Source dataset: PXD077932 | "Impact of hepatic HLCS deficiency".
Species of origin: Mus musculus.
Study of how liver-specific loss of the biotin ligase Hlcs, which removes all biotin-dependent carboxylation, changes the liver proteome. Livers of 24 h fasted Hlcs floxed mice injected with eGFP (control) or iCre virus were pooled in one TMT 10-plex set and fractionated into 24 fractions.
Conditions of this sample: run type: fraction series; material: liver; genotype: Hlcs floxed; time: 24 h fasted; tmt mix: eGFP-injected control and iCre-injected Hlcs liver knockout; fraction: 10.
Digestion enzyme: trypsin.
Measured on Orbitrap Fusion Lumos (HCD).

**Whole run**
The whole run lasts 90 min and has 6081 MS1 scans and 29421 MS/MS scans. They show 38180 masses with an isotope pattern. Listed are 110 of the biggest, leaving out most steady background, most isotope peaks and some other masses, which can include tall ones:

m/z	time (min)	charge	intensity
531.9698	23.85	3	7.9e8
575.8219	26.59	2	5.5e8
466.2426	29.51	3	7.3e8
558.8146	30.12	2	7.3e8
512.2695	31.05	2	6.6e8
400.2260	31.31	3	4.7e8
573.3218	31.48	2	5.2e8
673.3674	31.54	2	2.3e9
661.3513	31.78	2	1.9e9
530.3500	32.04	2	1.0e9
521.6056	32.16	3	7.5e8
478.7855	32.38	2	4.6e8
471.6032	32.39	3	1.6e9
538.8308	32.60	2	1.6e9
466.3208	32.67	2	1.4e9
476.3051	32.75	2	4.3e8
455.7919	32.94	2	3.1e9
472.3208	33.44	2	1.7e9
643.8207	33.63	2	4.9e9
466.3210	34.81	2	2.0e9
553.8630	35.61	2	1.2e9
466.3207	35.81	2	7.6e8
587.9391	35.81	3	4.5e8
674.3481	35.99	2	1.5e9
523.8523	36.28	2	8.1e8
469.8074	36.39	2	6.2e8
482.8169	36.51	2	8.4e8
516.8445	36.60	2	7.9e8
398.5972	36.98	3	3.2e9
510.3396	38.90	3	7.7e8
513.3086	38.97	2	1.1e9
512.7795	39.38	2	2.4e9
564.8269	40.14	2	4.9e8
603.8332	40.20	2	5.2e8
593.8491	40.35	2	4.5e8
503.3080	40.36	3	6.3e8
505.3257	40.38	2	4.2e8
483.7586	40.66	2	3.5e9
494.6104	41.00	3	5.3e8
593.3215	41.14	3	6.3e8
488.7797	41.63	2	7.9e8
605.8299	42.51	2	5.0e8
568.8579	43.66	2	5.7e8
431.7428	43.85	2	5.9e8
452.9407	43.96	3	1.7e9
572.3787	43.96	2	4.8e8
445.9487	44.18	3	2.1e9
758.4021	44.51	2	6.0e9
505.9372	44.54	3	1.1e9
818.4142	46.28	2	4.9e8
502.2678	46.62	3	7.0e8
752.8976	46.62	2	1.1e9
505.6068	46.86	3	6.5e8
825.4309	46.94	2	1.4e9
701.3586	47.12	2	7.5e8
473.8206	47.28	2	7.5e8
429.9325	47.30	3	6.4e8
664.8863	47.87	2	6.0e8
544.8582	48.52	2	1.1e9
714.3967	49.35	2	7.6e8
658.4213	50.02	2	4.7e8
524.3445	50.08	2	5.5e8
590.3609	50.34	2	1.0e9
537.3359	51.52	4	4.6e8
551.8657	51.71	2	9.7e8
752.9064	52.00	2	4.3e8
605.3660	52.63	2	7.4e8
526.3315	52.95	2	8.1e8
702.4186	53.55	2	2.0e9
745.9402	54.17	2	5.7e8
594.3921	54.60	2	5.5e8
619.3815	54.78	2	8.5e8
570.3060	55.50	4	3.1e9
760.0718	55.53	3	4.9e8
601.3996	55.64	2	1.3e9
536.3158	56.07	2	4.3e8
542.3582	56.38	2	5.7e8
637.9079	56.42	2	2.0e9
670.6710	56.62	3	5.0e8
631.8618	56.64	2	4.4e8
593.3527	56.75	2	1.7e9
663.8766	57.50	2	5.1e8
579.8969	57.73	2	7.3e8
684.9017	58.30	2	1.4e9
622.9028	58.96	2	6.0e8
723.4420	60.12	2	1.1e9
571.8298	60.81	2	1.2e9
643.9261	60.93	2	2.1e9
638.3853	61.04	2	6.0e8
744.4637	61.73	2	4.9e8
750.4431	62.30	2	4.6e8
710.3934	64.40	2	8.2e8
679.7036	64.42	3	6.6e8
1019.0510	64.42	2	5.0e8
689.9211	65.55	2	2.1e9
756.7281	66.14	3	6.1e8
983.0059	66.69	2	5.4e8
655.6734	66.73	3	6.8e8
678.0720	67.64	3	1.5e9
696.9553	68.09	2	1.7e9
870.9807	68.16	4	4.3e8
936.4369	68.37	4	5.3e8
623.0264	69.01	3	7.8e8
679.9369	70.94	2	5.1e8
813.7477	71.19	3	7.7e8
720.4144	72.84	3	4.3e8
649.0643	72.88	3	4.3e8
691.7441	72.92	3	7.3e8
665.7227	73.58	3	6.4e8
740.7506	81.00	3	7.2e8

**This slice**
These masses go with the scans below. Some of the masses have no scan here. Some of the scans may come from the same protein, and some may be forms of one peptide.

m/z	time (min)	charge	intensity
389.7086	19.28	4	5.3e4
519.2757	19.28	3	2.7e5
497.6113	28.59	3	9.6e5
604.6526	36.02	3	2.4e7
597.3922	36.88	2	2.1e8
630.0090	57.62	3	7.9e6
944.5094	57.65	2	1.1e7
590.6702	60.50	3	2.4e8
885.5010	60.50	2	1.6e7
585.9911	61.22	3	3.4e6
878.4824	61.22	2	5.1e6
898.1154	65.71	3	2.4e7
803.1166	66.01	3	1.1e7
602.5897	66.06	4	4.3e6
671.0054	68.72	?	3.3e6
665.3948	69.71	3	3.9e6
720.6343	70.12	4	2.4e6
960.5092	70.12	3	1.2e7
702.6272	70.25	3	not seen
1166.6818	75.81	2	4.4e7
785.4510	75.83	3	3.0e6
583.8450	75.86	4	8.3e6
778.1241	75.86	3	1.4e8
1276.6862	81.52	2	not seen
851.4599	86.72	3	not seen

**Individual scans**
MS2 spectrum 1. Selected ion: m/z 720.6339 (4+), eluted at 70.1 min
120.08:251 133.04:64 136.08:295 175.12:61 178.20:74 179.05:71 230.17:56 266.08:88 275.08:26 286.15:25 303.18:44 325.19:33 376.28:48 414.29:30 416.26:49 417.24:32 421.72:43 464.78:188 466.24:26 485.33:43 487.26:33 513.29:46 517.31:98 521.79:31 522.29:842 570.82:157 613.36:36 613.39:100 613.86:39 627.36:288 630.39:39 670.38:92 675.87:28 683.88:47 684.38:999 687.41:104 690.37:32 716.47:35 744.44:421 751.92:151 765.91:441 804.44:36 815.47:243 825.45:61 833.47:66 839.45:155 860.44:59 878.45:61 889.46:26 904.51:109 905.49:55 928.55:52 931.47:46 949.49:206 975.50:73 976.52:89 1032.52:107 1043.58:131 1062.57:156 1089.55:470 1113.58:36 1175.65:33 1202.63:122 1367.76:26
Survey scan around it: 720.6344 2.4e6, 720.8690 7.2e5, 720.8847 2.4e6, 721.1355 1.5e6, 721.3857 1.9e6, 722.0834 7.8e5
Fragment matches: 175.12 is y1; 303.18 is y3; 416.26 is y4; 517.31 is y5; 630.39 is y6; 687.41 is y7; 744.44 is y8; 815.47 is y9; 975.50 is y10; 1032.52 is y11; 1089.55 is y12; 1202.63 is y13; 716.47 is b2; 928.55 is b4; 464.78 is b4²⁺; 1043.58 is b5; 522.29 is b5²⁺; 570.82 is b6²⁺; 627.36 is b7²⁺; 1367.76 is b8; 684.38 is b8²⁺; 765.91 is b9²⁺; 839.45 is b10²⁺; 286.15 is y3-NH3; 670.38 is y7-NH3; 513.29 is b5-H2O²⁺; 675.87 is b8-NH3²⁺; 275.08 is internal-GGC[Carbamidomethyl]; 325.19 is internal-PLN; 120.08 is imm F; 133.04 is imm C(cam); 136.08 is imm Y; 230.17 is whole tag
Candidate: [TMT6plex]-EK[TMT6plex]PDDPLNYFIGGC[Carbamidomethyl]AGGLTLGAR (0.98)
Protein: NADH dehydrogenase [ubiquinone] 1 alpha subcomplex subunit 11 (Ndufa11, Q9D8B4)

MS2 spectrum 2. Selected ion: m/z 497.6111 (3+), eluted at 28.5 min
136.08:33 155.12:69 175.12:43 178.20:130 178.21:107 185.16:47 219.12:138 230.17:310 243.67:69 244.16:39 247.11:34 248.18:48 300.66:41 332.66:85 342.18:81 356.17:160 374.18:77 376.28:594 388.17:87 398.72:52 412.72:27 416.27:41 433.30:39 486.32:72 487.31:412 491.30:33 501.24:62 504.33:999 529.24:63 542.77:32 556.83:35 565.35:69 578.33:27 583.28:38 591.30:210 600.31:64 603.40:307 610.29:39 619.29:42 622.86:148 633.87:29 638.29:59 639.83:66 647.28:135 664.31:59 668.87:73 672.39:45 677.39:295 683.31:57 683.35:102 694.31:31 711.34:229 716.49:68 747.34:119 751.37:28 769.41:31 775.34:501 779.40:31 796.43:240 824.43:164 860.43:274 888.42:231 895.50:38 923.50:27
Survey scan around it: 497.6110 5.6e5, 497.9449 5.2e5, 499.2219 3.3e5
Fragment matches: 376.28 is y1; 504.33 is y2; 603.40 is y3; 716.49 is y4; 565.35 is y7²⁺; 622.86 is y8²⁺; 672.39 is y9²⁺; 247.11 is b2; 647.28 is b5; 775.34 is b6; 388.17 is b6²⁺; 888.42 is b7; 486.32 is y2-H2O; 487.31 is y2-NH3; 244.16 is y2-NH3²⁺; 556.83 is y7-NH3²⁺; 583.28 is b5-CH4SO; 711.34 is b6-CH4SO; 824.43 is b7-CH4SO; 923.50 is b8-CH4SO; 219.12 is a2; 619.29 is a5; 747.34 is a6; 860.43 is a7; 529.24 is internal-DREQ; 230.17 is whole tag
Candidate: M[Oxidation]VDREQLVQK[TMT6plex] (0.99)
Protein: 14-3-3 protein gamma (Ywhag, P61982)

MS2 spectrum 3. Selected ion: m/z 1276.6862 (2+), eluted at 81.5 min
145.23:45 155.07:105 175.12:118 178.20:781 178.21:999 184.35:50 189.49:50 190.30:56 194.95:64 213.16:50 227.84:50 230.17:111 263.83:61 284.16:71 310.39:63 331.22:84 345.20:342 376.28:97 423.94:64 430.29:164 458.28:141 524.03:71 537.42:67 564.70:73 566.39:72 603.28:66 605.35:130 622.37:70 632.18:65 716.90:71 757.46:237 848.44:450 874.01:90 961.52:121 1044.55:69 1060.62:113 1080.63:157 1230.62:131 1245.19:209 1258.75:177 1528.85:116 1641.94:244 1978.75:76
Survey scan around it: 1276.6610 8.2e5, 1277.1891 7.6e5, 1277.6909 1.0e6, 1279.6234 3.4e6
Fragment matches: 175.12 is y1; 757.46 is y7; 1060.62 is y10; 1258.75 is y12; 345.20 is b1; 458.28 is b2; 605.35 is b3; 848.44 is b5; 961.52 is b6; 1044.55 is b7-CH4SO; 1230.62 is b9-CH4SO; 430.29 is a2; 284.16 is internal-VPS; 230.17 is whole tag
Candidate: [TMT6plex]-DLFQDLM[Oxidation]ADVVFGVPSVIVSR (0.90)
Protein: Carboxylesterase 1D (Ces1d, Q8VCT4)

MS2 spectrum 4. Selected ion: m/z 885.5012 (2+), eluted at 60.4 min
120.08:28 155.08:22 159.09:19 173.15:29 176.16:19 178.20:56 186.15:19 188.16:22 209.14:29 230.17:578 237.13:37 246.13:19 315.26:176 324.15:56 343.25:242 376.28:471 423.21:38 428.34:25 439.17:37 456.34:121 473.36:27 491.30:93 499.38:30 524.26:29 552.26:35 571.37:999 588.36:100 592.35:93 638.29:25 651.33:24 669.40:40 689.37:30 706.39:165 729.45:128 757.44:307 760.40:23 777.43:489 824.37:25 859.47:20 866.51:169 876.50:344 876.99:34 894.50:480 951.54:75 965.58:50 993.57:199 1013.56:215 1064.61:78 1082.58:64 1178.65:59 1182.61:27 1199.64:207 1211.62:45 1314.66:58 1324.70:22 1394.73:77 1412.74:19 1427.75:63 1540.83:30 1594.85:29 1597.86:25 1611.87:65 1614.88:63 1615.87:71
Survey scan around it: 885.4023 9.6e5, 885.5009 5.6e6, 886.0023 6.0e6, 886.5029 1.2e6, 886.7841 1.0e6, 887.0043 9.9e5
Fragment matches: 376.28 is y1; 491.30 is y2; 592.35 is y3; 706.39 is y4; 777.43 is y5; 876.50 is y6; 1013.56 is y7; 1199.64 is y8; 1314.66 is y9; 1427.75 is y10; 343.25 is b1; 456.34 is b2; 571.37 is b3; 757.44 is b4; 894.50 is b5; 993.57 is b6; 1064.61 is b7; 1178.65 is b8; 1394.73 is b10; 689.37 is y4-NH3; 760.40 is y5-NH3; 859.47 is y6-NH3; 1182.61 is y8-NH3; 315.26 is a1; 428.34 is a2; 729.45 is a4; 866.51 is a5; 965.58 is a6; 876.99 is precursor-NH3²⁺; 209.14 is internal-HV-CO; 237.13 is internal-HV; 324.15 is internal-WH; 423.21 is internal-WHV; 439.17 is internal-DWH; 552.26 is internal-LDWH; 159.09 is imm W; 230.17 is whole tag
Candidate: [TMT6plex]-ILDWHVANTDK[TMT6plex] (0.99)
Protein: Transaldolase (Taldo1, Q93092)

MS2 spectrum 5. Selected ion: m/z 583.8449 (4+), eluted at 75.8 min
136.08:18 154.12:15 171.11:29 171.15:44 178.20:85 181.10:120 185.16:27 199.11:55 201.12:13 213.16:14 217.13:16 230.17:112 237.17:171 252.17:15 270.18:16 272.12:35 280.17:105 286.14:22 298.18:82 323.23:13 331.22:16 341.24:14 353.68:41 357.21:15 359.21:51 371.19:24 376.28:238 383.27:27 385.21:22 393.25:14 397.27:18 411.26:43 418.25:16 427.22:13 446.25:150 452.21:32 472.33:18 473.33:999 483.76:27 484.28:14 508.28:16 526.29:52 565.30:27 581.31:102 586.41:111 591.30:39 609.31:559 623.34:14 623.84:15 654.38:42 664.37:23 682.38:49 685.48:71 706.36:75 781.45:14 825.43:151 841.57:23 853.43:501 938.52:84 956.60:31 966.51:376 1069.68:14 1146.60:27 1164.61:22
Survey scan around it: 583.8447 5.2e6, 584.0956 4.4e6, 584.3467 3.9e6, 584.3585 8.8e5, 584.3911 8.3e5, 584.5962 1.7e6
Fragment matches: 376.28 is y1; 473.33 is y2; 237.17 is y2²⁺; 586.41 is y3; 685.48 is y4; 841.57 is y6; 956.60 is y7; 1069.68 is y8; 359.21 is b1; 446.25 is b2; 609.31 is b3; 706.36 is b4; 853.43 is b5; 966.51 is b6; 1164.61 is b8; 591.30 is b3-H2O; 1146.60 is b8-H2O; 331.22 is a1; 418.25 is a2; 581.31 is a3; 825.43 is a5; 938.52 is a6; 171.11 is internal-PT-CO; 181.10 is internal-PT-H2O; 185.16 is internal-VI-CO; 199.11 is internal-PT; 201.12 is internal-TV; 213.16 is internal-VI; 272.12 is internal-DGV; 280.17 is internal-PTV-H2O; 286.14 is internal-IDG; 298.18 is internal-PTV; 371.19 is internal-DGVV; 385.21 is internal-VIDG; 411.26 is internal-LPTV; 526.29 is internal-PTVID; 136.08 is imm Y; 230.17 is whole tag
Candidate: [TMT6plex]-ESYPFLPTVIDGVVLPK[TMT6plex] (0.99)
Protein: Carboxylesterase 1D (Ces1d, Q8VCT4)

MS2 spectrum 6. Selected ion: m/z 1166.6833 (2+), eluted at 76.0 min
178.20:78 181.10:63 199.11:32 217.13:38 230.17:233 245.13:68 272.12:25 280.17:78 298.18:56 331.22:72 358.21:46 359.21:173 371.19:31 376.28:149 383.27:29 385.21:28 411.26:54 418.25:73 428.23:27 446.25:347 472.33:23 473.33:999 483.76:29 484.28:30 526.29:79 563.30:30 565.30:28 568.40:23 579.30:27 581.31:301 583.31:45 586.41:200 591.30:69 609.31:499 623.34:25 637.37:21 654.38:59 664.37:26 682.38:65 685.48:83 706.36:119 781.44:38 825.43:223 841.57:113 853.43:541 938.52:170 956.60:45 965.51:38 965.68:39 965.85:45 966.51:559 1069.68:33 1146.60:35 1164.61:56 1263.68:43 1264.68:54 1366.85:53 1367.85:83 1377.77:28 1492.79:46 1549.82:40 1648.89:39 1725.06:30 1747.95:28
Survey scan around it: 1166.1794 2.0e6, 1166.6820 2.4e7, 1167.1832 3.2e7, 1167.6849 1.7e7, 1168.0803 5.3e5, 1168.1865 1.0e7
The same neutral mass as scan 5, in a different charge state and at about the same time. Shared peaks include scan 5's b8, y1, y2, y3, y4, y6, y7 and y8.
Fragment matches: 376.28 is y1; 473.33 is y2; 586.41 is y3; 685.48 is y4; 841.57 is y6; 956.60 is y7; 1069.68 is y8; 1366.85 is y11; 359.21 is b1; 446.25 is b2; 609.31 is b3; 706.36 is b4; 853.43 is b5; 966.51 is b6; 1164.61 is b8; 1263.68 is b9; 568.40 is y3-H2O; 428.23 is b2-H2O; 591.30 is b3-H2O; 1146.60 is b8-H2O; 331.22 is a1; 418.25 is a2; 581.31 is a3; 825.43 is a5; 938.52 is a6; 181.10 is internal-PT-H2O; 199.11 is internal-PT; 217.13 is internal-PF-CO; 245.13 is internal-PF; 272.12 is internal-DGV; 280.17 is internal-PTV-H2O; 298.18 is internal-PTV; 358.21 is internal-PFL; 371.19 is internal-DGVV; 385.21 is internal-VIDG; 411.26 is internal-LPTV; 526.29 is internal-PTVID; 583.31 is internal-PTVIDG; 230.17 is whole tag; 1264.68 is b9 13C; 1367.85 is y11 13C
Candidate: [TMT6plex]-ESYPFLPTVIDGVVLPK[TMT6plex] (0.99)
Protein: Carboxylesterase 1D (Ces1d, Q8VCT4)

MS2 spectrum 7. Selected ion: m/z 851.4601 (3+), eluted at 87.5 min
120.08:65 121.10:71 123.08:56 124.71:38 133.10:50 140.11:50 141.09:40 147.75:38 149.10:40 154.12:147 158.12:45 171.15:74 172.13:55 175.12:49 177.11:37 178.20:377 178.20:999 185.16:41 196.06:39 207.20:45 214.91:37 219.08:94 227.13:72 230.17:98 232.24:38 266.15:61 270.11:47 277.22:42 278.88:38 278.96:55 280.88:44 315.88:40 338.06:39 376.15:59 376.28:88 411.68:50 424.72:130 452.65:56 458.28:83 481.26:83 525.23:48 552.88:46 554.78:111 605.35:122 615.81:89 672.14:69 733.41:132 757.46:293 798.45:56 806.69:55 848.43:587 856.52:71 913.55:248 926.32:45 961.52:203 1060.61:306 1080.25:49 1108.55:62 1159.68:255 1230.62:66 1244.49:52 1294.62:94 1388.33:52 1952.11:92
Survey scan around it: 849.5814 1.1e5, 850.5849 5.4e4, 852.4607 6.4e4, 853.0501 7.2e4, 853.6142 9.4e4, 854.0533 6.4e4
The same neutral mass as scan 3, at another charge, but 6 min later. Recurring here: scan 3's b2, b3, b5, b6, y1, y7 and y10.
Fragment matches: 175.12 is y1; 757.46 is y7; 856.52 is y8; 913.55 is y9; 1060.61 is y10; 1159.68 is y11; 458.28 is b2; 605.35 is b3; 733.41 is b4; 848.43 is b5; 961.52 is b6; 1108.55 is b7; 1294.62 is b9; 1230.62 is b9-CH4SO; 376.15 is internal-DLM[Oxidation]; 120.08 is imm F; 230.17 is whole tag
Candidate: [TMT6plex]-DLFQDLM[Oxidation]ADVVFGVPSVIVSR (0.99)
Protein: Carboxylesterase 1D (Ces1d, Q8VCT4)

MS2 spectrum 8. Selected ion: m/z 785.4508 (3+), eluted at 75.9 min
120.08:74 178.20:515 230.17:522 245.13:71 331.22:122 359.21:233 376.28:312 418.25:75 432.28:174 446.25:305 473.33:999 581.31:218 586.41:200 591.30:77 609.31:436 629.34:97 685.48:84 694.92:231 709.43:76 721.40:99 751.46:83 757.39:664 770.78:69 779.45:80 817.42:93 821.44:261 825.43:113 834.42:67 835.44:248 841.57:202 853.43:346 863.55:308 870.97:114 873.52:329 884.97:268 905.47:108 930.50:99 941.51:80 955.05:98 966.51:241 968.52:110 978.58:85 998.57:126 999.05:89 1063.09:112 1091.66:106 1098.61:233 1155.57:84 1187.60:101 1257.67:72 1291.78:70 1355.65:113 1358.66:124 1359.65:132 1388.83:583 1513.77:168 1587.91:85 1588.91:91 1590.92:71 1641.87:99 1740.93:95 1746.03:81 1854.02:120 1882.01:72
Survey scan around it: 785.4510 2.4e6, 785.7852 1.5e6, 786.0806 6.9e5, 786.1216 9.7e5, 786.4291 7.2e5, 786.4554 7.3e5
Relative to scan 6, this peptide measures about 21.98 Da heavier. The peaks in common include scan 6's b3, b5, b6, y1, y2, y3, y4 and y6. Shifted by that mass: that scan's y7 to 978.58, y8 to 1091.66, y11 to 1388.83.
Fragment matches: 376.28 is y1; 473.33 is y2; 586.41 is y3; 685.48 is y4; 841.57 is y6; 978.58 is y7; 1091.66 is y8; 1291.78 is y10; 1388.83 is y11; 694.92 is y11²⁺; 751.46 is y12²⁺; 1746.03 is y14; 873.52 is y14²⁺; 955.05 is y15²⁺; 998.57 is y16²⁺; 359.21 is b1; 446.25 is b2; 609.31 is b3; 853.43 is b5; 966.51 is b6; 1513.77 is b11; 1882.01 is b15; 591.30 is b3-H2O; 331.22 is a1; 418.25 is a2; 581.31 is a3; 825.43 is a5; 1854.02 is a15; 779.45 is precursor-H2O³⁺; 245.13 is internal-PF; 120.08 is imm F; 230.17 is whole tag
Candidate: [TMT6plex]-ESYPFLPTVIDGVVLPK[TMT6plex] with a sodium ion in place of a proton (+21.982 Da); the site is not settled (0.90)
Protein: Carboxylesterase 1D (Ces1d, Q8VCT4)

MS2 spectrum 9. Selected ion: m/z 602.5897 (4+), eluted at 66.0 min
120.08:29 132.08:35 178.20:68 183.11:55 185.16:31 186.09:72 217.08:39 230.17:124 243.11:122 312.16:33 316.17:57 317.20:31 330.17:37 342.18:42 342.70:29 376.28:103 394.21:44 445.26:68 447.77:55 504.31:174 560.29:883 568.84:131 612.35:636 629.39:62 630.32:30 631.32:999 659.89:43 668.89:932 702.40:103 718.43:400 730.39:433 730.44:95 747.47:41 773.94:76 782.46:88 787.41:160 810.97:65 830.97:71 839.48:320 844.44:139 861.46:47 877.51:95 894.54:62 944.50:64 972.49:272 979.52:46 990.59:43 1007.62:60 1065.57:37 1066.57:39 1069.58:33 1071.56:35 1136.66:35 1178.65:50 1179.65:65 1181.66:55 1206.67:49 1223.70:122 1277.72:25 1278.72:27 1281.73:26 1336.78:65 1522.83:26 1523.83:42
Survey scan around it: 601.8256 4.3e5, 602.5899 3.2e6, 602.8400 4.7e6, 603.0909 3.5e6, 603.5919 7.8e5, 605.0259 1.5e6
Fragment matches: 376.28 is y1; 747.47 is y4; 894.54 is y5; 447.77 is y5²⁺; 1007.62 is y6; 504.31 is y6²⁺; 1136.66 is y7; 568.84 is y7²⁺; 1223.70 is y8; 612.35 is y8²⁺; 1336.78 is y9; 668.89 is y9²⁺; 718.43 is y10²⁺; 782.46 is y11²⁺; 810.97 is y12²⁺; 839.48 is y13²⁺; 317.20 is b1; 445.26 is b2; 560.29 is b3; 631.32 is b4; 730.39 is b5; 787.41 is b6; 844.44 is b7; 972.49 is b8; 1071.56 is b9; 629.39 is y3-NH3; 730.44 is y4-NH3; 877.51 is y5-NH3; 990.59 is y6-NH3; 1206.67 is y8-NH3; 659.89 is y9-H2O²⁺; 773.94 is y11-NH3²⁺; 830.97 is y13-NH3²⁺; 702.40 is a5; 944.50 is a8; 186.09 is internal-GQ; 217.08 is internal-SE; 243.11 is internal-GGQ; 312.16 is internal-LSE-H2O; 330.17 is internal-LSE; 342.18 is internal-VGGQ; 120.08 is imm F; 230.17 is whole tag
Candidate: [TMT6plex]-SQDAVGGQVLSELFTNRK[TMT6plex] (0.99)
Protein: Carboxylesterase 1D (Ces1d, Q8VCT4)

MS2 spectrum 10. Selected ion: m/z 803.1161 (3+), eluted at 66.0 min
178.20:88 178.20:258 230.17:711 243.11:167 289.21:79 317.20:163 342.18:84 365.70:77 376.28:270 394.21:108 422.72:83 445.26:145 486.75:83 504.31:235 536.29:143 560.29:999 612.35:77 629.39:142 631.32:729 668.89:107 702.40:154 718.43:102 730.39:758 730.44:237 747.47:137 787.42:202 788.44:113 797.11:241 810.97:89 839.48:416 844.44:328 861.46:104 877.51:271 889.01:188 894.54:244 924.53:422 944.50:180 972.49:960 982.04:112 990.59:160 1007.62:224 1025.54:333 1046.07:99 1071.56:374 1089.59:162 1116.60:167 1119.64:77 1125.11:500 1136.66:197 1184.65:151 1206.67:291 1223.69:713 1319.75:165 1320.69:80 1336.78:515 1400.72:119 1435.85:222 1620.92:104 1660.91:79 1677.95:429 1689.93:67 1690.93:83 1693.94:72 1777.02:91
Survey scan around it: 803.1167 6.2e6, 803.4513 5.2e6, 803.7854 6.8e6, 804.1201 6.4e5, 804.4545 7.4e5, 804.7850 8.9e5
The same neutral mass as scan 9, at another charge and at about the same time. Shared peaks include scan 9's y7, y8, y8²⁺, y9, y9²⁺, y10²⁺, y12²⁺ and y13²⁺.
Fragment matches: 376.28 is y1; 747.47 is y4; 894.54 is y5; 1007.62 is y6; 504.31 is y6²⁺; 1136.66 is y7; 1223.69 is y8; 612.35 is y8²⁺; 1336.78 is y9; 668.89 is y9²⁺; 1435.85 is y10; 718.43 is y10²⁺; 1620.92 is y12; 810.97 is y12²⁺; 1677.95 is y13; 839.48 is y13²⁺; 1777.02 is y14; 889.01 is y14²⁺; 924.53 is y15²⁺; 982.04 is y16²⁺; 1046.07 is y17²⁺; 317.20 is b1; 445.26 is b2; 560.29 is b3; 631.32 is b4; 730.39 is b5; 787.42 is b6; 844.44 is b7; 972.49 is b8; 1071.56 is b9; 1184.65 is b10; 1400.72 is b12; 629.39 is y3-NH3; 730.44 is y4-NH3; 877.51 is y5-NH3; 990.59 is y6-NH3; 1119.64 is y7-NH3; 1206.67 is y8-NH3; 1319.75 is y9-NH3; 1660.91 is y13-NH3; 289.21 is a1; 702.40 is a5; 944.50 is a8; 797.11 is precursor-H2O³⁺; 243.11 is internal-GGQ; 342.18 is internal-VGGQ; 230.17 is whole tag
Candidate: [TMT6plex]-SQDAVGGQVLSELFTNRK[TMT6plex] (0.99)
Protein: Carboxylesterase 1D (Ces1d, Q8VCT4)

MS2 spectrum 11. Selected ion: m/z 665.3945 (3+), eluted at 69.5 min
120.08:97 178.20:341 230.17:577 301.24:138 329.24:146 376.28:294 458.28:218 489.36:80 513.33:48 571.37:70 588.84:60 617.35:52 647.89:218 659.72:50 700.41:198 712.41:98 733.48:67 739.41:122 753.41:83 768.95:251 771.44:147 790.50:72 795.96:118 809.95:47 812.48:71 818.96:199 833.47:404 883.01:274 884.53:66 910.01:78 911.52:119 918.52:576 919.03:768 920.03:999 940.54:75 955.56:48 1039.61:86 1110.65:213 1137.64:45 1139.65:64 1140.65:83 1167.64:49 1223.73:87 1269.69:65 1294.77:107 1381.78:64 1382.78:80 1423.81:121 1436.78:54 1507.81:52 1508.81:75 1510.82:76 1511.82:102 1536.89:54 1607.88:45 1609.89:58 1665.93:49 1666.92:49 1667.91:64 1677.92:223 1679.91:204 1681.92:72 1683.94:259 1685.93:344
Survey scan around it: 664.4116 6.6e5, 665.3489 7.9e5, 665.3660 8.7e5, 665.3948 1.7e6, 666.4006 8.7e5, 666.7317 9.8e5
Fragment matches: nothing assigned
Candidate: unidentified

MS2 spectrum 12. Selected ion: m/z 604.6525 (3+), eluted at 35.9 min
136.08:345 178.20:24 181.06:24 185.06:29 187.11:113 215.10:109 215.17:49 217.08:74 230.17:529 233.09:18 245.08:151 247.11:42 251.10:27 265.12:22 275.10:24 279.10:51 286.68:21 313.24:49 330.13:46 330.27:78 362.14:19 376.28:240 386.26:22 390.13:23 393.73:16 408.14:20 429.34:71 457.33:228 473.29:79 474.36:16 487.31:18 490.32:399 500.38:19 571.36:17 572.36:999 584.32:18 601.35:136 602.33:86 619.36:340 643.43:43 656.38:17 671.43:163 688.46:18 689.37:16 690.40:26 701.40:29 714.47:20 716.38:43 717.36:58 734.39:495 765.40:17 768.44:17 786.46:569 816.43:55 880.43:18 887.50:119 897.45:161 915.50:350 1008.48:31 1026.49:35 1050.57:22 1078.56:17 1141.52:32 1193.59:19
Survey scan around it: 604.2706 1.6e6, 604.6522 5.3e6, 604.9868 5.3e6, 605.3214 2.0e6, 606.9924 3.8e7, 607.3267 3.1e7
Fragment matches: 376.28 is y1; 490.32 is y2; 619.36 is y3; 734.39 is y4; 897.45 is y5; 1026.49 is y6; 1141.52 is y7; 457.33 is b2; 572.36 is b3; 286.68 is b3²⁺; 671.43 is b4; 786.46 is b5; 393.73 is b5²⁺; 915.50 is b6; 1078.56 is b7; 1193.59 is b8; 473.29 is y2-NH3; 601.35 is y3-H2O; 602.33 is y3-NH3; 716.38 is y4-H2O; 717.36 is y4-NH3; 880.43 is y5-NH3; 1008.48 is y6-H2O; 768.44 is b5-H2O; 330.27 is a1; 429.34 is a2; 643.43 is a4; 887.50 is a6; 1050.57 is a7; 187.11 is internal-VD-CO; 215.10 is internal-VD; 217.08 is internal-DE-CO; 245.08 is internal-DE; 251.10 is internal-YD-CO; 279.10 is internal-YD; 330.13 is internal-DVD; 390.13 is internal-DEY-H2O; 408.14 is internal-DEY; 136.08 is imm Y; 230.17 is whole tag
Candidate: K[TMT6plex]VDVDEYDENK[TMT6plex] (0.55) / [TMT6plex]-KVDVDEYDENK[TMT6plex] (0.40)
Protein: Actin-related protein 2/3 complex subunit 5 (Arpc5, Q9CPW4)

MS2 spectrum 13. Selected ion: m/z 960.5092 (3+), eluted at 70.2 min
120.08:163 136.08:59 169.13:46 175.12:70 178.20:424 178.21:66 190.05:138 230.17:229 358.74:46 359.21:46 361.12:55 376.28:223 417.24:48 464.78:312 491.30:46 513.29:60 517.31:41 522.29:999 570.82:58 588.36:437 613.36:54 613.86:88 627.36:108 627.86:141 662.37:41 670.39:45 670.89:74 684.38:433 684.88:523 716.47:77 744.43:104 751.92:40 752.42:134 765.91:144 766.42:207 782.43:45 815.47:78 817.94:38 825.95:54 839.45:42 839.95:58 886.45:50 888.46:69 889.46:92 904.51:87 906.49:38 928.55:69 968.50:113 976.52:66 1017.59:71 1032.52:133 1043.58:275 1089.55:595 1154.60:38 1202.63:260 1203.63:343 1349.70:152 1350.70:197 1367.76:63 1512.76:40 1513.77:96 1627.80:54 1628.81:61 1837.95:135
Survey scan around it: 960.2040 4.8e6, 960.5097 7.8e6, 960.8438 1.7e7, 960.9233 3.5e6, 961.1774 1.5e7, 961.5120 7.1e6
The same neutral mass as scan 1, in a different charge state and at about the same time. The peaks in common include that scan's b10²⁺, y1, y5, y8, y9, y11, y12 and y13.
Fragment matches: 175.12 is y1; 517.31 is y5; 744.43 is y8; 815.47 is y9; 1032.52 is y11; 1089.55 is y12; 1202.63 is y13; 1349.70 is y14; 1512.76 is y15; 359.21 is b1; 716.47 is b2; 358.74 is b2²⁺; 928.55 is b4; 464.78 is b4²⁺; 1043.58 is b5; 522.29 is b5²⁺; 570.82 is b6²⁺; 627.36 is b7²⁺; 1367.76 is b8; 684.38 is b8²⁺; 765.91 is b9²⁺; 839.45 is b10²⁺; 613.36 is y6-NH3; 670.39 is y7-NH3; 513.29 is b5-H2O²⁺; 120.08 is imm F; 136.08 is imm Y; 230.17 is whole tag; 627.86 is b7²⁺ 13C; 684.88 is b8²⁺ 13C; 766.42 is b9²⁺ 13C; 839.95 is b10²⁺ 13C; 1203.63 is y13 13C; 1350.70 is y14 13C
Candidate: [TMT6plex]-EK[TMT6plex]PDDPLNYFIGGC[Carbamidomethyl]AGGLTLGAR (0.99)
Protein: NADH dehydrogenase [ubiquinone] 1 alpha subcomplex subunit 11 (Ndufa11, Q9D8B4)

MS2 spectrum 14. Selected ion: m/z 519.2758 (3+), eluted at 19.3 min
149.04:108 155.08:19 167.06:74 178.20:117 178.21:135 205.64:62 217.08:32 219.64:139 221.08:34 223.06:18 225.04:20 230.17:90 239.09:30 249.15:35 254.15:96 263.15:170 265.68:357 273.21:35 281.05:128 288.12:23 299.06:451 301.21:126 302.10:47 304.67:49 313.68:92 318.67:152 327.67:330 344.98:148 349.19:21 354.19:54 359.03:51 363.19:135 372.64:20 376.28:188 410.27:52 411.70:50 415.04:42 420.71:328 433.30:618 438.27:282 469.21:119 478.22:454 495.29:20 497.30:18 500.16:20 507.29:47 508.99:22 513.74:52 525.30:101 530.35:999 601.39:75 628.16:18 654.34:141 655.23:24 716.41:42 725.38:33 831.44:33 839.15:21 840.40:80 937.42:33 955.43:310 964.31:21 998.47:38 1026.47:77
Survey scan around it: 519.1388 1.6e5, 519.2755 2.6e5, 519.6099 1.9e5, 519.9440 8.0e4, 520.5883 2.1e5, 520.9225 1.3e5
Fragment matches: 376.28 is y1; 433.30 is y2; 530.35 is y3; 265.68 is y3²⁺; 601.39 is y4; 716.41 is y5; 831.44 is y6; 301.21 is b1; 438.27 is b2; 219.64 is b2²⁺; 525.30 is b3; 263.15 is b3²⁺; 654.34 is b4; 327.67 is b4²⁺; 725.38 is b5; 363.19 is b5²⁺; 840.40 is b6; 420.71 is b6²⁺; 955.43 is b7; 478.22 is b7²⁺; 1026.47 is b8; 513.74 is b8²⁺; 507.29 is b3-H2O; 254.15 is b3-H2O²⁺; 318.67 is b4-H2O²⁺; 354.19 is b5-H2O²⁺; 411.70 is b6-H2O²⁺; 937.42 is b7-H2O; 469.21 is b7-H2O²⁺; 273.21 is a1; 410.27 is a2; 497.30 is a3; 998.47 is a8; 155.08 is internal-PG; 217.08 is internal-SE; 288.12 is internal-SEA; 302.10 is internal-ADD; 230.17 is whole tag
Candidate: [TMT6plex]-AHSEADDAPGK[TMT6plex] (0.99)
Protein: EGF domain-specific O-linked N-acetylglucosamine transferase (Eogt, Q8BYW9)

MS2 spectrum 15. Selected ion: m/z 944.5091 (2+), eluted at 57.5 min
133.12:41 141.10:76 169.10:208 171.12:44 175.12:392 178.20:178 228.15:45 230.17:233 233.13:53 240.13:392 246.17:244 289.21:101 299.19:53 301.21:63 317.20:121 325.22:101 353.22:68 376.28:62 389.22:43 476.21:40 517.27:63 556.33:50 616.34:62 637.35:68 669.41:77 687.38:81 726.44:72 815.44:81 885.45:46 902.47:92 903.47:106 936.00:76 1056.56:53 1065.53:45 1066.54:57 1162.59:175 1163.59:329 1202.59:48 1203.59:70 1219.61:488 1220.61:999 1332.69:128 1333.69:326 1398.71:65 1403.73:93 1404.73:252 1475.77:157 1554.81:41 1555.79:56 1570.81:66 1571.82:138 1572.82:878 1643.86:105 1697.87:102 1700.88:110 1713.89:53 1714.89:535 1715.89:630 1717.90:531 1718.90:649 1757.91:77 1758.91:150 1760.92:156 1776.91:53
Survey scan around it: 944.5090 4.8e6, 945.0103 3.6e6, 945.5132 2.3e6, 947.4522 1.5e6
Fragment matches: nothing assigned
Candidate: unidentified

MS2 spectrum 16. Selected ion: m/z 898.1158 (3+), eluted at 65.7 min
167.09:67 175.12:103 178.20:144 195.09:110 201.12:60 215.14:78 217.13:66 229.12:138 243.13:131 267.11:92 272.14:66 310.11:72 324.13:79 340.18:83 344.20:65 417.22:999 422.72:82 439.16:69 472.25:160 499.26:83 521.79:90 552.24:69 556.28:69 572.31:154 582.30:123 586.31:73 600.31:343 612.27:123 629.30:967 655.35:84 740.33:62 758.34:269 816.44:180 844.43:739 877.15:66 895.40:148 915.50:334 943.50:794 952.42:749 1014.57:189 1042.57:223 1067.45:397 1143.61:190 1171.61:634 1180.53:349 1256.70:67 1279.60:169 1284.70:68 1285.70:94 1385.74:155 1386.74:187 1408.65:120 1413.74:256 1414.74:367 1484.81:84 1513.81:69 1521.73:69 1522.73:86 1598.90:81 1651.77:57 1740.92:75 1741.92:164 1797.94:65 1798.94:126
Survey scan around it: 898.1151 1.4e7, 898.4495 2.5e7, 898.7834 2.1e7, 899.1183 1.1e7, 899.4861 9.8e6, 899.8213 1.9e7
Fragment matches: 175.12 is y1; 417.22 is y4; 629.30 is y6; 758.34 is y7; 895.40 is y8; 952.42 is y9; 1067.45 is y10; 1180.53 is y11; 1279.60 is y12; 1408.65 is y13; 1521.73 is y14; 272.14 is b2; 499.26 is b4; 600.31 is b5; 844.43 is b7; 422.72 is b7²⁺; 943.50 is b8; 472.25 is b8²⁺; 1042.57 is b9; 521.79 is b9²⁺; 1171.61 is b10; 586.31 is b10²⁺; 1284.70 is b11; 1413.74 is b12; 1740.92 is b15; 1797.94 is b16; 612.27 is y6-NH3; 740.33 is y7-H2O; 582.30 is b5-H2O; 340.18 is b6-H2O²⁺; 572.31 is a5; 816.44 is a7; 915.50 is a8; 1014.57 is a9; 1143.61 is a10; 1256.70 is a11; 1385.74 is a12; 167.09 is internal-GH-CO; 195.09 is internal-GH; 201.12 is internal-VE-CO; 215.14 is internal-EL-CO; 229.12 is internal-VE; 243.13 is internal-EL; 267.11 is internal-HE; 310.11 is internal-DGH; 324.13 is internal-GHE; 344.20 is internal-PFV; 439.16 is internal-DGHE; 1285.70 is b11 13C; 1386.74 is a12 13C; 1414.74 is b12 13C; 1522.73 is y14 13C; 1798.94 is b16 13C
Candidate: RDVQTPFVVELEVLDGHEPDGGQR (0.99)
Protein: Acyl-coenzyme A thioesterase 1 (Acot1, O55137) (or a close relative)

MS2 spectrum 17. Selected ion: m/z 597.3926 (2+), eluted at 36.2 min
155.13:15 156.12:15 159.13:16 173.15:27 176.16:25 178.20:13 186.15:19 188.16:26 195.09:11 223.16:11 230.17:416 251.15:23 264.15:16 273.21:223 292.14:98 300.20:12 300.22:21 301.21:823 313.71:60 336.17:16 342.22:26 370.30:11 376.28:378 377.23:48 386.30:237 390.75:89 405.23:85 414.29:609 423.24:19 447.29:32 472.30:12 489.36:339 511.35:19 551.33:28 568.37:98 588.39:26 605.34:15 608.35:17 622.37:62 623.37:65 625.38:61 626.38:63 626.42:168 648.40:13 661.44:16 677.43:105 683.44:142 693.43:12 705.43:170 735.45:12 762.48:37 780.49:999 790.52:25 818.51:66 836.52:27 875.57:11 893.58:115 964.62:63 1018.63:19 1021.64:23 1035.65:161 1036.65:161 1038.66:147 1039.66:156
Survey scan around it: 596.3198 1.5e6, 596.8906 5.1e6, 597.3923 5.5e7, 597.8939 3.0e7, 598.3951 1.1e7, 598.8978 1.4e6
Fragment matches: 376.28 is y1; 489.36 is y2; 626.42 is y3; 683.44 is y4; 342.22 is y4²⁺; 780.49 is y5; 390.75 is y5²⁺; 893.58 is y6; 447.29 is y6²⁺; 301.21 is b1; 414.29 is b2; 511.35 is b3; 568.37 is b4; 705.43 is b5; 818.51 is b6; 273.21 is a1; 386.30 is a2; 677.43 is a5; 790.52 is a6; 588.39 is precursor-H2O²⁺; 195.09 is internal-GH; 223.16 is internal-HL-CO; 251.15 is internal-HL; 292.14 is internal-PGH; 405.23 is internal-LPGH; 230.17 is whole tag
Candidate: [TMT6plex]-ALPGHLK[TMT6plex] (0.80) / something else (0.20)
Protein: Glutathione S-transferase P 1 (Gstp1, P19157) (or a close relative), if the peptide is right

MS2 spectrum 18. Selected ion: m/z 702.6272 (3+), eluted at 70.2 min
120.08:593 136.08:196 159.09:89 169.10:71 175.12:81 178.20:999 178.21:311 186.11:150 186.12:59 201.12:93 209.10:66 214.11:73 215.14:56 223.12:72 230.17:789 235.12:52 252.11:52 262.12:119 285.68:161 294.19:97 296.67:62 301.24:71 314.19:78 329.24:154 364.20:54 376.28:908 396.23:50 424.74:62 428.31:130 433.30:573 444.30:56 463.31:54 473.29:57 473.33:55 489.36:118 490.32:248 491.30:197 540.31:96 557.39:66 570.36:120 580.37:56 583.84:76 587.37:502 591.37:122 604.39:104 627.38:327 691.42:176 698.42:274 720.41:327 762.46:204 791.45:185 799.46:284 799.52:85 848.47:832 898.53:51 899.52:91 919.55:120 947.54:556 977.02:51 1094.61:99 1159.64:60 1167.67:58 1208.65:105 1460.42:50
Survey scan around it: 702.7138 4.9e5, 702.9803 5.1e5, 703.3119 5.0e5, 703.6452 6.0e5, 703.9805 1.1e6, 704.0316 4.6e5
Fragment matches: nothing assigned
Candidate: not identified

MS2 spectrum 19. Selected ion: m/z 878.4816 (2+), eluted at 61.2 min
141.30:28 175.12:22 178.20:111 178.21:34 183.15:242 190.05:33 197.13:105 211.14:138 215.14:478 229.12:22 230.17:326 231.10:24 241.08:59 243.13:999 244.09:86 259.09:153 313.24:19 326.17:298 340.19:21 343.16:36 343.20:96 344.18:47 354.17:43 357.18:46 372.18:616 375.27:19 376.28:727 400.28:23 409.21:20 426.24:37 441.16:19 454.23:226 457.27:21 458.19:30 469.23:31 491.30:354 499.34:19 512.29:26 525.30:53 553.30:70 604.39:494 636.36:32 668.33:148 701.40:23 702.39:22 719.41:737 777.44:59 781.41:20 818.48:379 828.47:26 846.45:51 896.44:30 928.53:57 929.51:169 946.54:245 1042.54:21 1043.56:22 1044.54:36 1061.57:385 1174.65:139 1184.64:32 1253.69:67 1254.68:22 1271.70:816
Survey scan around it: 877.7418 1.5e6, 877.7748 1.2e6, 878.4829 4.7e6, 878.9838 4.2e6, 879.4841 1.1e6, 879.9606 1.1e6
Fragment matches: 376.28 is y1; 491.30 is y2; 604.39 is y3; 719.41 is y4; 818.48 is y5; 946.54 is y6; 1061.57 is y7; 1174.65 is y8; 1271.70 is y9; 636.36 is y9²⁺; 243.13 is b2; 372.18 is b3; 701.40 is y4-H2O; 702.39 is y4-NH3; 928.53 is y6-H2O; 929.51 is y6-NH3; 1043.56 is y7-H2O; 1044.54 is y7-NH3; 1253.69 is y9-H2O; 1254.68 is y9-NH3; 354.17 is b3-H2O; 215.14 is a2; 344.18 is a3; 183.15 is internal-IP-CO; 211.14 is internal-IP; 229.12 is internal-LD; 231.10 is internal-EE-CO; 241.08 is internal-EE-H2O; 244.09 is internal-DQ; 259.09 is internal-EE; 326.17 is internal-PLD; 340.19 is internal-EIP; 343.16 is internal-DQV; 357.18 is internal-LDQ; 454.23 is internal-PLDQ; 458.19 is internal-DQVD; 469.23 is internal-EEIP; 553.30 is internal-PLDQV; 668.33 is internal-PLDQVD; 230.17 is whole tag
Candidate: IEEIPLDQVDIDK[TMT6plex] (0.99)
Protein: Ubiquitin carboxyl-terminal hydrolase 7 (Usp7, Q6A4J8)

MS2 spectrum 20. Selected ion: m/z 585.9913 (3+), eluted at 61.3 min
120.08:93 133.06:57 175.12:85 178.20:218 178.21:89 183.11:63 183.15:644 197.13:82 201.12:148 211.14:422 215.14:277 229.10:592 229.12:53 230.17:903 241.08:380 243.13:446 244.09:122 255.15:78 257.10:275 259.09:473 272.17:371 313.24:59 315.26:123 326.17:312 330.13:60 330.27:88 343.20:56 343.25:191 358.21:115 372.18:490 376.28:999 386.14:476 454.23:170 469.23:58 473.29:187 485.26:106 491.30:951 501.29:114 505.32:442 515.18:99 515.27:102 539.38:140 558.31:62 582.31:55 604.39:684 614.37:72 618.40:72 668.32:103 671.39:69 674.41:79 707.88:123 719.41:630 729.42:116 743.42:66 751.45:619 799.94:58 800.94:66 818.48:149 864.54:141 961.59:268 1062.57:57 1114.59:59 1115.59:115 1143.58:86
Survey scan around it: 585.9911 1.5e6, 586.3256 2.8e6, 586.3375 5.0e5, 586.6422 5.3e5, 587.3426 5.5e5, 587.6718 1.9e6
The same neutral mass as scan 19, in a different charge state and at about the same time. Recurring here: scan 19's b2, b3, y1, y2, y3, y4 and y5.
Fragment matches: 376.28 is y1; 491.30 is y2; 604.39 is y3; 719.41 is y4; 818.48 is y5; 243.13 is b2; 372.18 is b3; 485.26 is b4; 582.31 is b5; 473.29 is y2-H2O; 215.14 is a2; 326.17 is internal-PLD; 454.23 is internal-PLDQ; 469.23 is internal-EEIP; 668.32 is internal-PLDQVD; 230.17 is whole tag
Candidate: IEEIPLDQVDIDK[TMT6plex] (0.99)
Protein: Ubiquitin carboxyl-terminal hydrolase 7 (Usp7, Q6A4J8)

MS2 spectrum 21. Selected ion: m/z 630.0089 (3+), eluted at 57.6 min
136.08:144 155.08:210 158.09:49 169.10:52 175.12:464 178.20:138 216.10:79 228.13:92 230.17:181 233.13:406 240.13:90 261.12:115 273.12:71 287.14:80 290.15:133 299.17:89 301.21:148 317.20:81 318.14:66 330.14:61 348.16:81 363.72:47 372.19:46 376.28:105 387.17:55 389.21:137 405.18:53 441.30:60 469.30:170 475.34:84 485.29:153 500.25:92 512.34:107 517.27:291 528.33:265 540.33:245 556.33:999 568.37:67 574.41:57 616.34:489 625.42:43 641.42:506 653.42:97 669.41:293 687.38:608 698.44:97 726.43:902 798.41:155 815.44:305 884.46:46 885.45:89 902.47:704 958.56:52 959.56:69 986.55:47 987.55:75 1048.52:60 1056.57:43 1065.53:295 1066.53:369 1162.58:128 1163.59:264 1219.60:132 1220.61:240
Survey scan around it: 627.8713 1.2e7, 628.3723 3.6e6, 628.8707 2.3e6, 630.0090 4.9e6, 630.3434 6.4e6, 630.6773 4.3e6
Fragment matches: 175.12 is y1; 290.15 is y2; 389.21 is y3; 517.27 is y4; 616.34 is y5; 687.38 is y6; 815.44 is y7; 902.47 is y8; 1065.53 is y9; 1162.58 is y10; 1219.60 is y11; 301.21 is b1; 485.29 is b3; 556.33 is b4; 669.41 is b5; 726.43 is b6; 986.55 is b8; 158.09 is y1-NH3; 273.12 is y2-NH3; 372.19 is y3-NH3; 500.25 is y4-NH3; 798.41 is y7-NH3; 884.46 is y8-H2O; 885.45 is y8-NH3; 528.33 is a4; 641.42 is a5; 698.44 is a6; 958.56 is a8; 155.08 is internal-GP; 216.10 is internal-SQ; 228.13 is internal-VQ; 233.13 is internal-PY-CO; 261.12 is internal-PY; 287.14 is internal-SQA; 299.17 is internal-QAV; 318.14 is internal-GPY; 330.14 is internal-PYS-H2O; 348.16 is internal-PYS; 405.18 is internal-GPYS; 136.08 is imm Y; 230.17 is whole tag; 1066.53 is y9 13C
Candidate: [TMT6plex]-AP[Oxidation]AAIGPYSQAVQVDR (0.70) / something else (0.30)
Protein: 2-iminobutanoate/2-iminopropanoate deaminase (Rida, P52760), if the peptide is right

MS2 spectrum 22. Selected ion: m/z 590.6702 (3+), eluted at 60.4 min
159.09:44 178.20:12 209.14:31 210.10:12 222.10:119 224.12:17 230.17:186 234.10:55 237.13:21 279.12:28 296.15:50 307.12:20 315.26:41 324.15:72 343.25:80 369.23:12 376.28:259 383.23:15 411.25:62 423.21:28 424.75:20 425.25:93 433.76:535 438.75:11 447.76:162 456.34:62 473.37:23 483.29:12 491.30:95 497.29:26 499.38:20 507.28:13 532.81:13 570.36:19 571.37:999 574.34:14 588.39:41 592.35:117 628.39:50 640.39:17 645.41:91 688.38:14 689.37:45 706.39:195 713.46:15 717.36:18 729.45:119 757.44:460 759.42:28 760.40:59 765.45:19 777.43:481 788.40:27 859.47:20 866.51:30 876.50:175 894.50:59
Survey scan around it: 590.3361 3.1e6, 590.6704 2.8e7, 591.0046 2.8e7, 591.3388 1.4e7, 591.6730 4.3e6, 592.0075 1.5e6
Same neutral mass as scan 4, in a different charge state and at about the same time. The peaks in common include scan 4's b4, b5, y1, y2, y3, y4, y5 and y6.
Fragment matches: 376.28 is y1; 491.30 is y2; 592.35 is y3; 706.39 is y4; 777.43 is y5; 876.50 is y6; 438.75 is y6²⁺; 507.28 is y7²⁺; 343.25 is b1; 456.34 is b2; 571.37 is b3; 757.44 is b4; 894.50 is b5; 447.76 is b5²⁺; 497.29 is b6²⁺; 532.81 is b7²⁺; 574.34 is y3-H2O; 688.38 is y4-H2O; 689.37 is y4-NH3; 759.42 is y5-H2O; 760.40 is y5-NH3; 859.47 is y6-NH3; 315.26 is a1; 729.45 is a4; 866.51 is a5; 209.14 is internal-HV-CO; 237.13 is internal-HV; 296.15 is internal-WH-CO; 324.15 is internal-WH; 423.21 is internal-WHV; 159.09 is imm W; 230.17 is whole tag
Candidate: [TMT6plex]-ILDWHVANTDK[TMT6plex] (0.99)
Protein: Transaldolase (Taldo1, Q93092)

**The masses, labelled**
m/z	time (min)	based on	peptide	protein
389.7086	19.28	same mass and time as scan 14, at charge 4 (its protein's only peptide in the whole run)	[TMT6plex]-AHSEADDAPGK[TMT6plex]	Eogt (rests on one peptide)
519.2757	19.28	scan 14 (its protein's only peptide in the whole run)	[TMT6plex]-AHSEADDAPGK[TMT6plex]	Eogt (rests on one peptide)
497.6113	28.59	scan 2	M[Oxidation]VDREQLVQK[TMT6plex]	Ywhag
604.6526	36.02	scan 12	K[TMT6plex]VDVDEYDENK[TMT6plex] (site uncertain)	Arpc5
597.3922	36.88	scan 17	[TMT6plex]-ALPGHLK[TMT6plex] (uncertain)	Gstp1 (or a close relative), if the peptide is right
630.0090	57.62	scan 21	[TMT6plex]-AP[Oxidation]AAIGPYSQAVQVDR (uncertain)	Rida, if the peptide is right
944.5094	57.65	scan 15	unlabelled	-
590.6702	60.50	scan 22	[TMT6plex]-ILDWHVANTDK[TMT6plex]	Taldo1
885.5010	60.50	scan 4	[TMT6plex]-ILDWHVANTDK[TMT6plex]	Taldo1
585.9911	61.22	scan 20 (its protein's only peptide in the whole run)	IEEIPLDQVDIDK[TMT6plex]	Usp7 (rests on one peptide)
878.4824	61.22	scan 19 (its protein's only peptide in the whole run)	IEEIPLDQVDIDK[TMT6plex]	Usp7 (rests on one peptide)
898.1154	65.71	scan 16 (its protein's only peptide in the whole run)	RDVQTPFVVELEVLDGHEPDGGQR	Acot1 (or a close relative) (rests on one peptide)
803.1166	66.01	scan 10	[TMT6plex]-SQDAVGGQVLSELFTNRK[TMT6plex]	Ces1d
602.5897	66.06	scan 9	[TMT6plex]-SQDAVGGQVLSELFTNRK[TMT6plex]	Ces1d
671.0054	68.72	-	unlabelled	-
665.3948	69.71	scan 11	unlabelled	-
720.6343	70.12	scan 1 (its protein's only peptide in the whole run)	[TMT6plex]-EK[TMT6plex]PDDPLNYFIGGC[Carbamidomethyl]AGGLTLGAR	Ndufa11 (rests on one peptide)
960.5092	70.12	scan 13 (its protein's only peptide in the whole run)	[TMT6plex]-EK[TMT6plex]PDDPLNYFIGGC[Carbamidomethyl]AGGLTLGAR	Ndufa11 (rests on one peptide)
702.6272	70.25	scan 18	unlabelled	-
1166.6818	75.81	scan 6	[TMT6plex]-ESYPFLPTVIDGVVLPK[TMT6plex]	Ces1d
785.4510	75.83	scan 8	[TMT6plex]-ESYPFLPTVIDGVVLPK[TMT6plex] and a sodium ion in place of a proton (+21.982 Da), position not fixed by the fragments	Ces1d
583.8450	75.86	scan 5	[TMT6plex]-ESYPFLPTVIDGVVLPK[TMT6plex]	Ces1d
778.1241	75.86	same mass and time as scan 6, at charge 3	[TMT6plex]-ESYPFLPTVIDGVVLPK[TMT6plex]	Ces1d
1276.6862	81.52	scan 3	[TMT6plex]-DLFQDLM[Oxidation]ADVVFGVPSVIVSR	Ces1d
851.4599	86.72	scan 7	[TMT6plex]-DLFQDLM[Oxidation]ADVVFGVPSVIVSR	Ces1d

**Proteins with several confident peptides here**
- Scans 3, 5, 6, 7, 8, 9 and 10: 3 peptides of Carboxylesterase 1D (Ces1d, Q8VCT4). These scans cover residues 88-105, 313-329 and 413-433 of its 565 residues.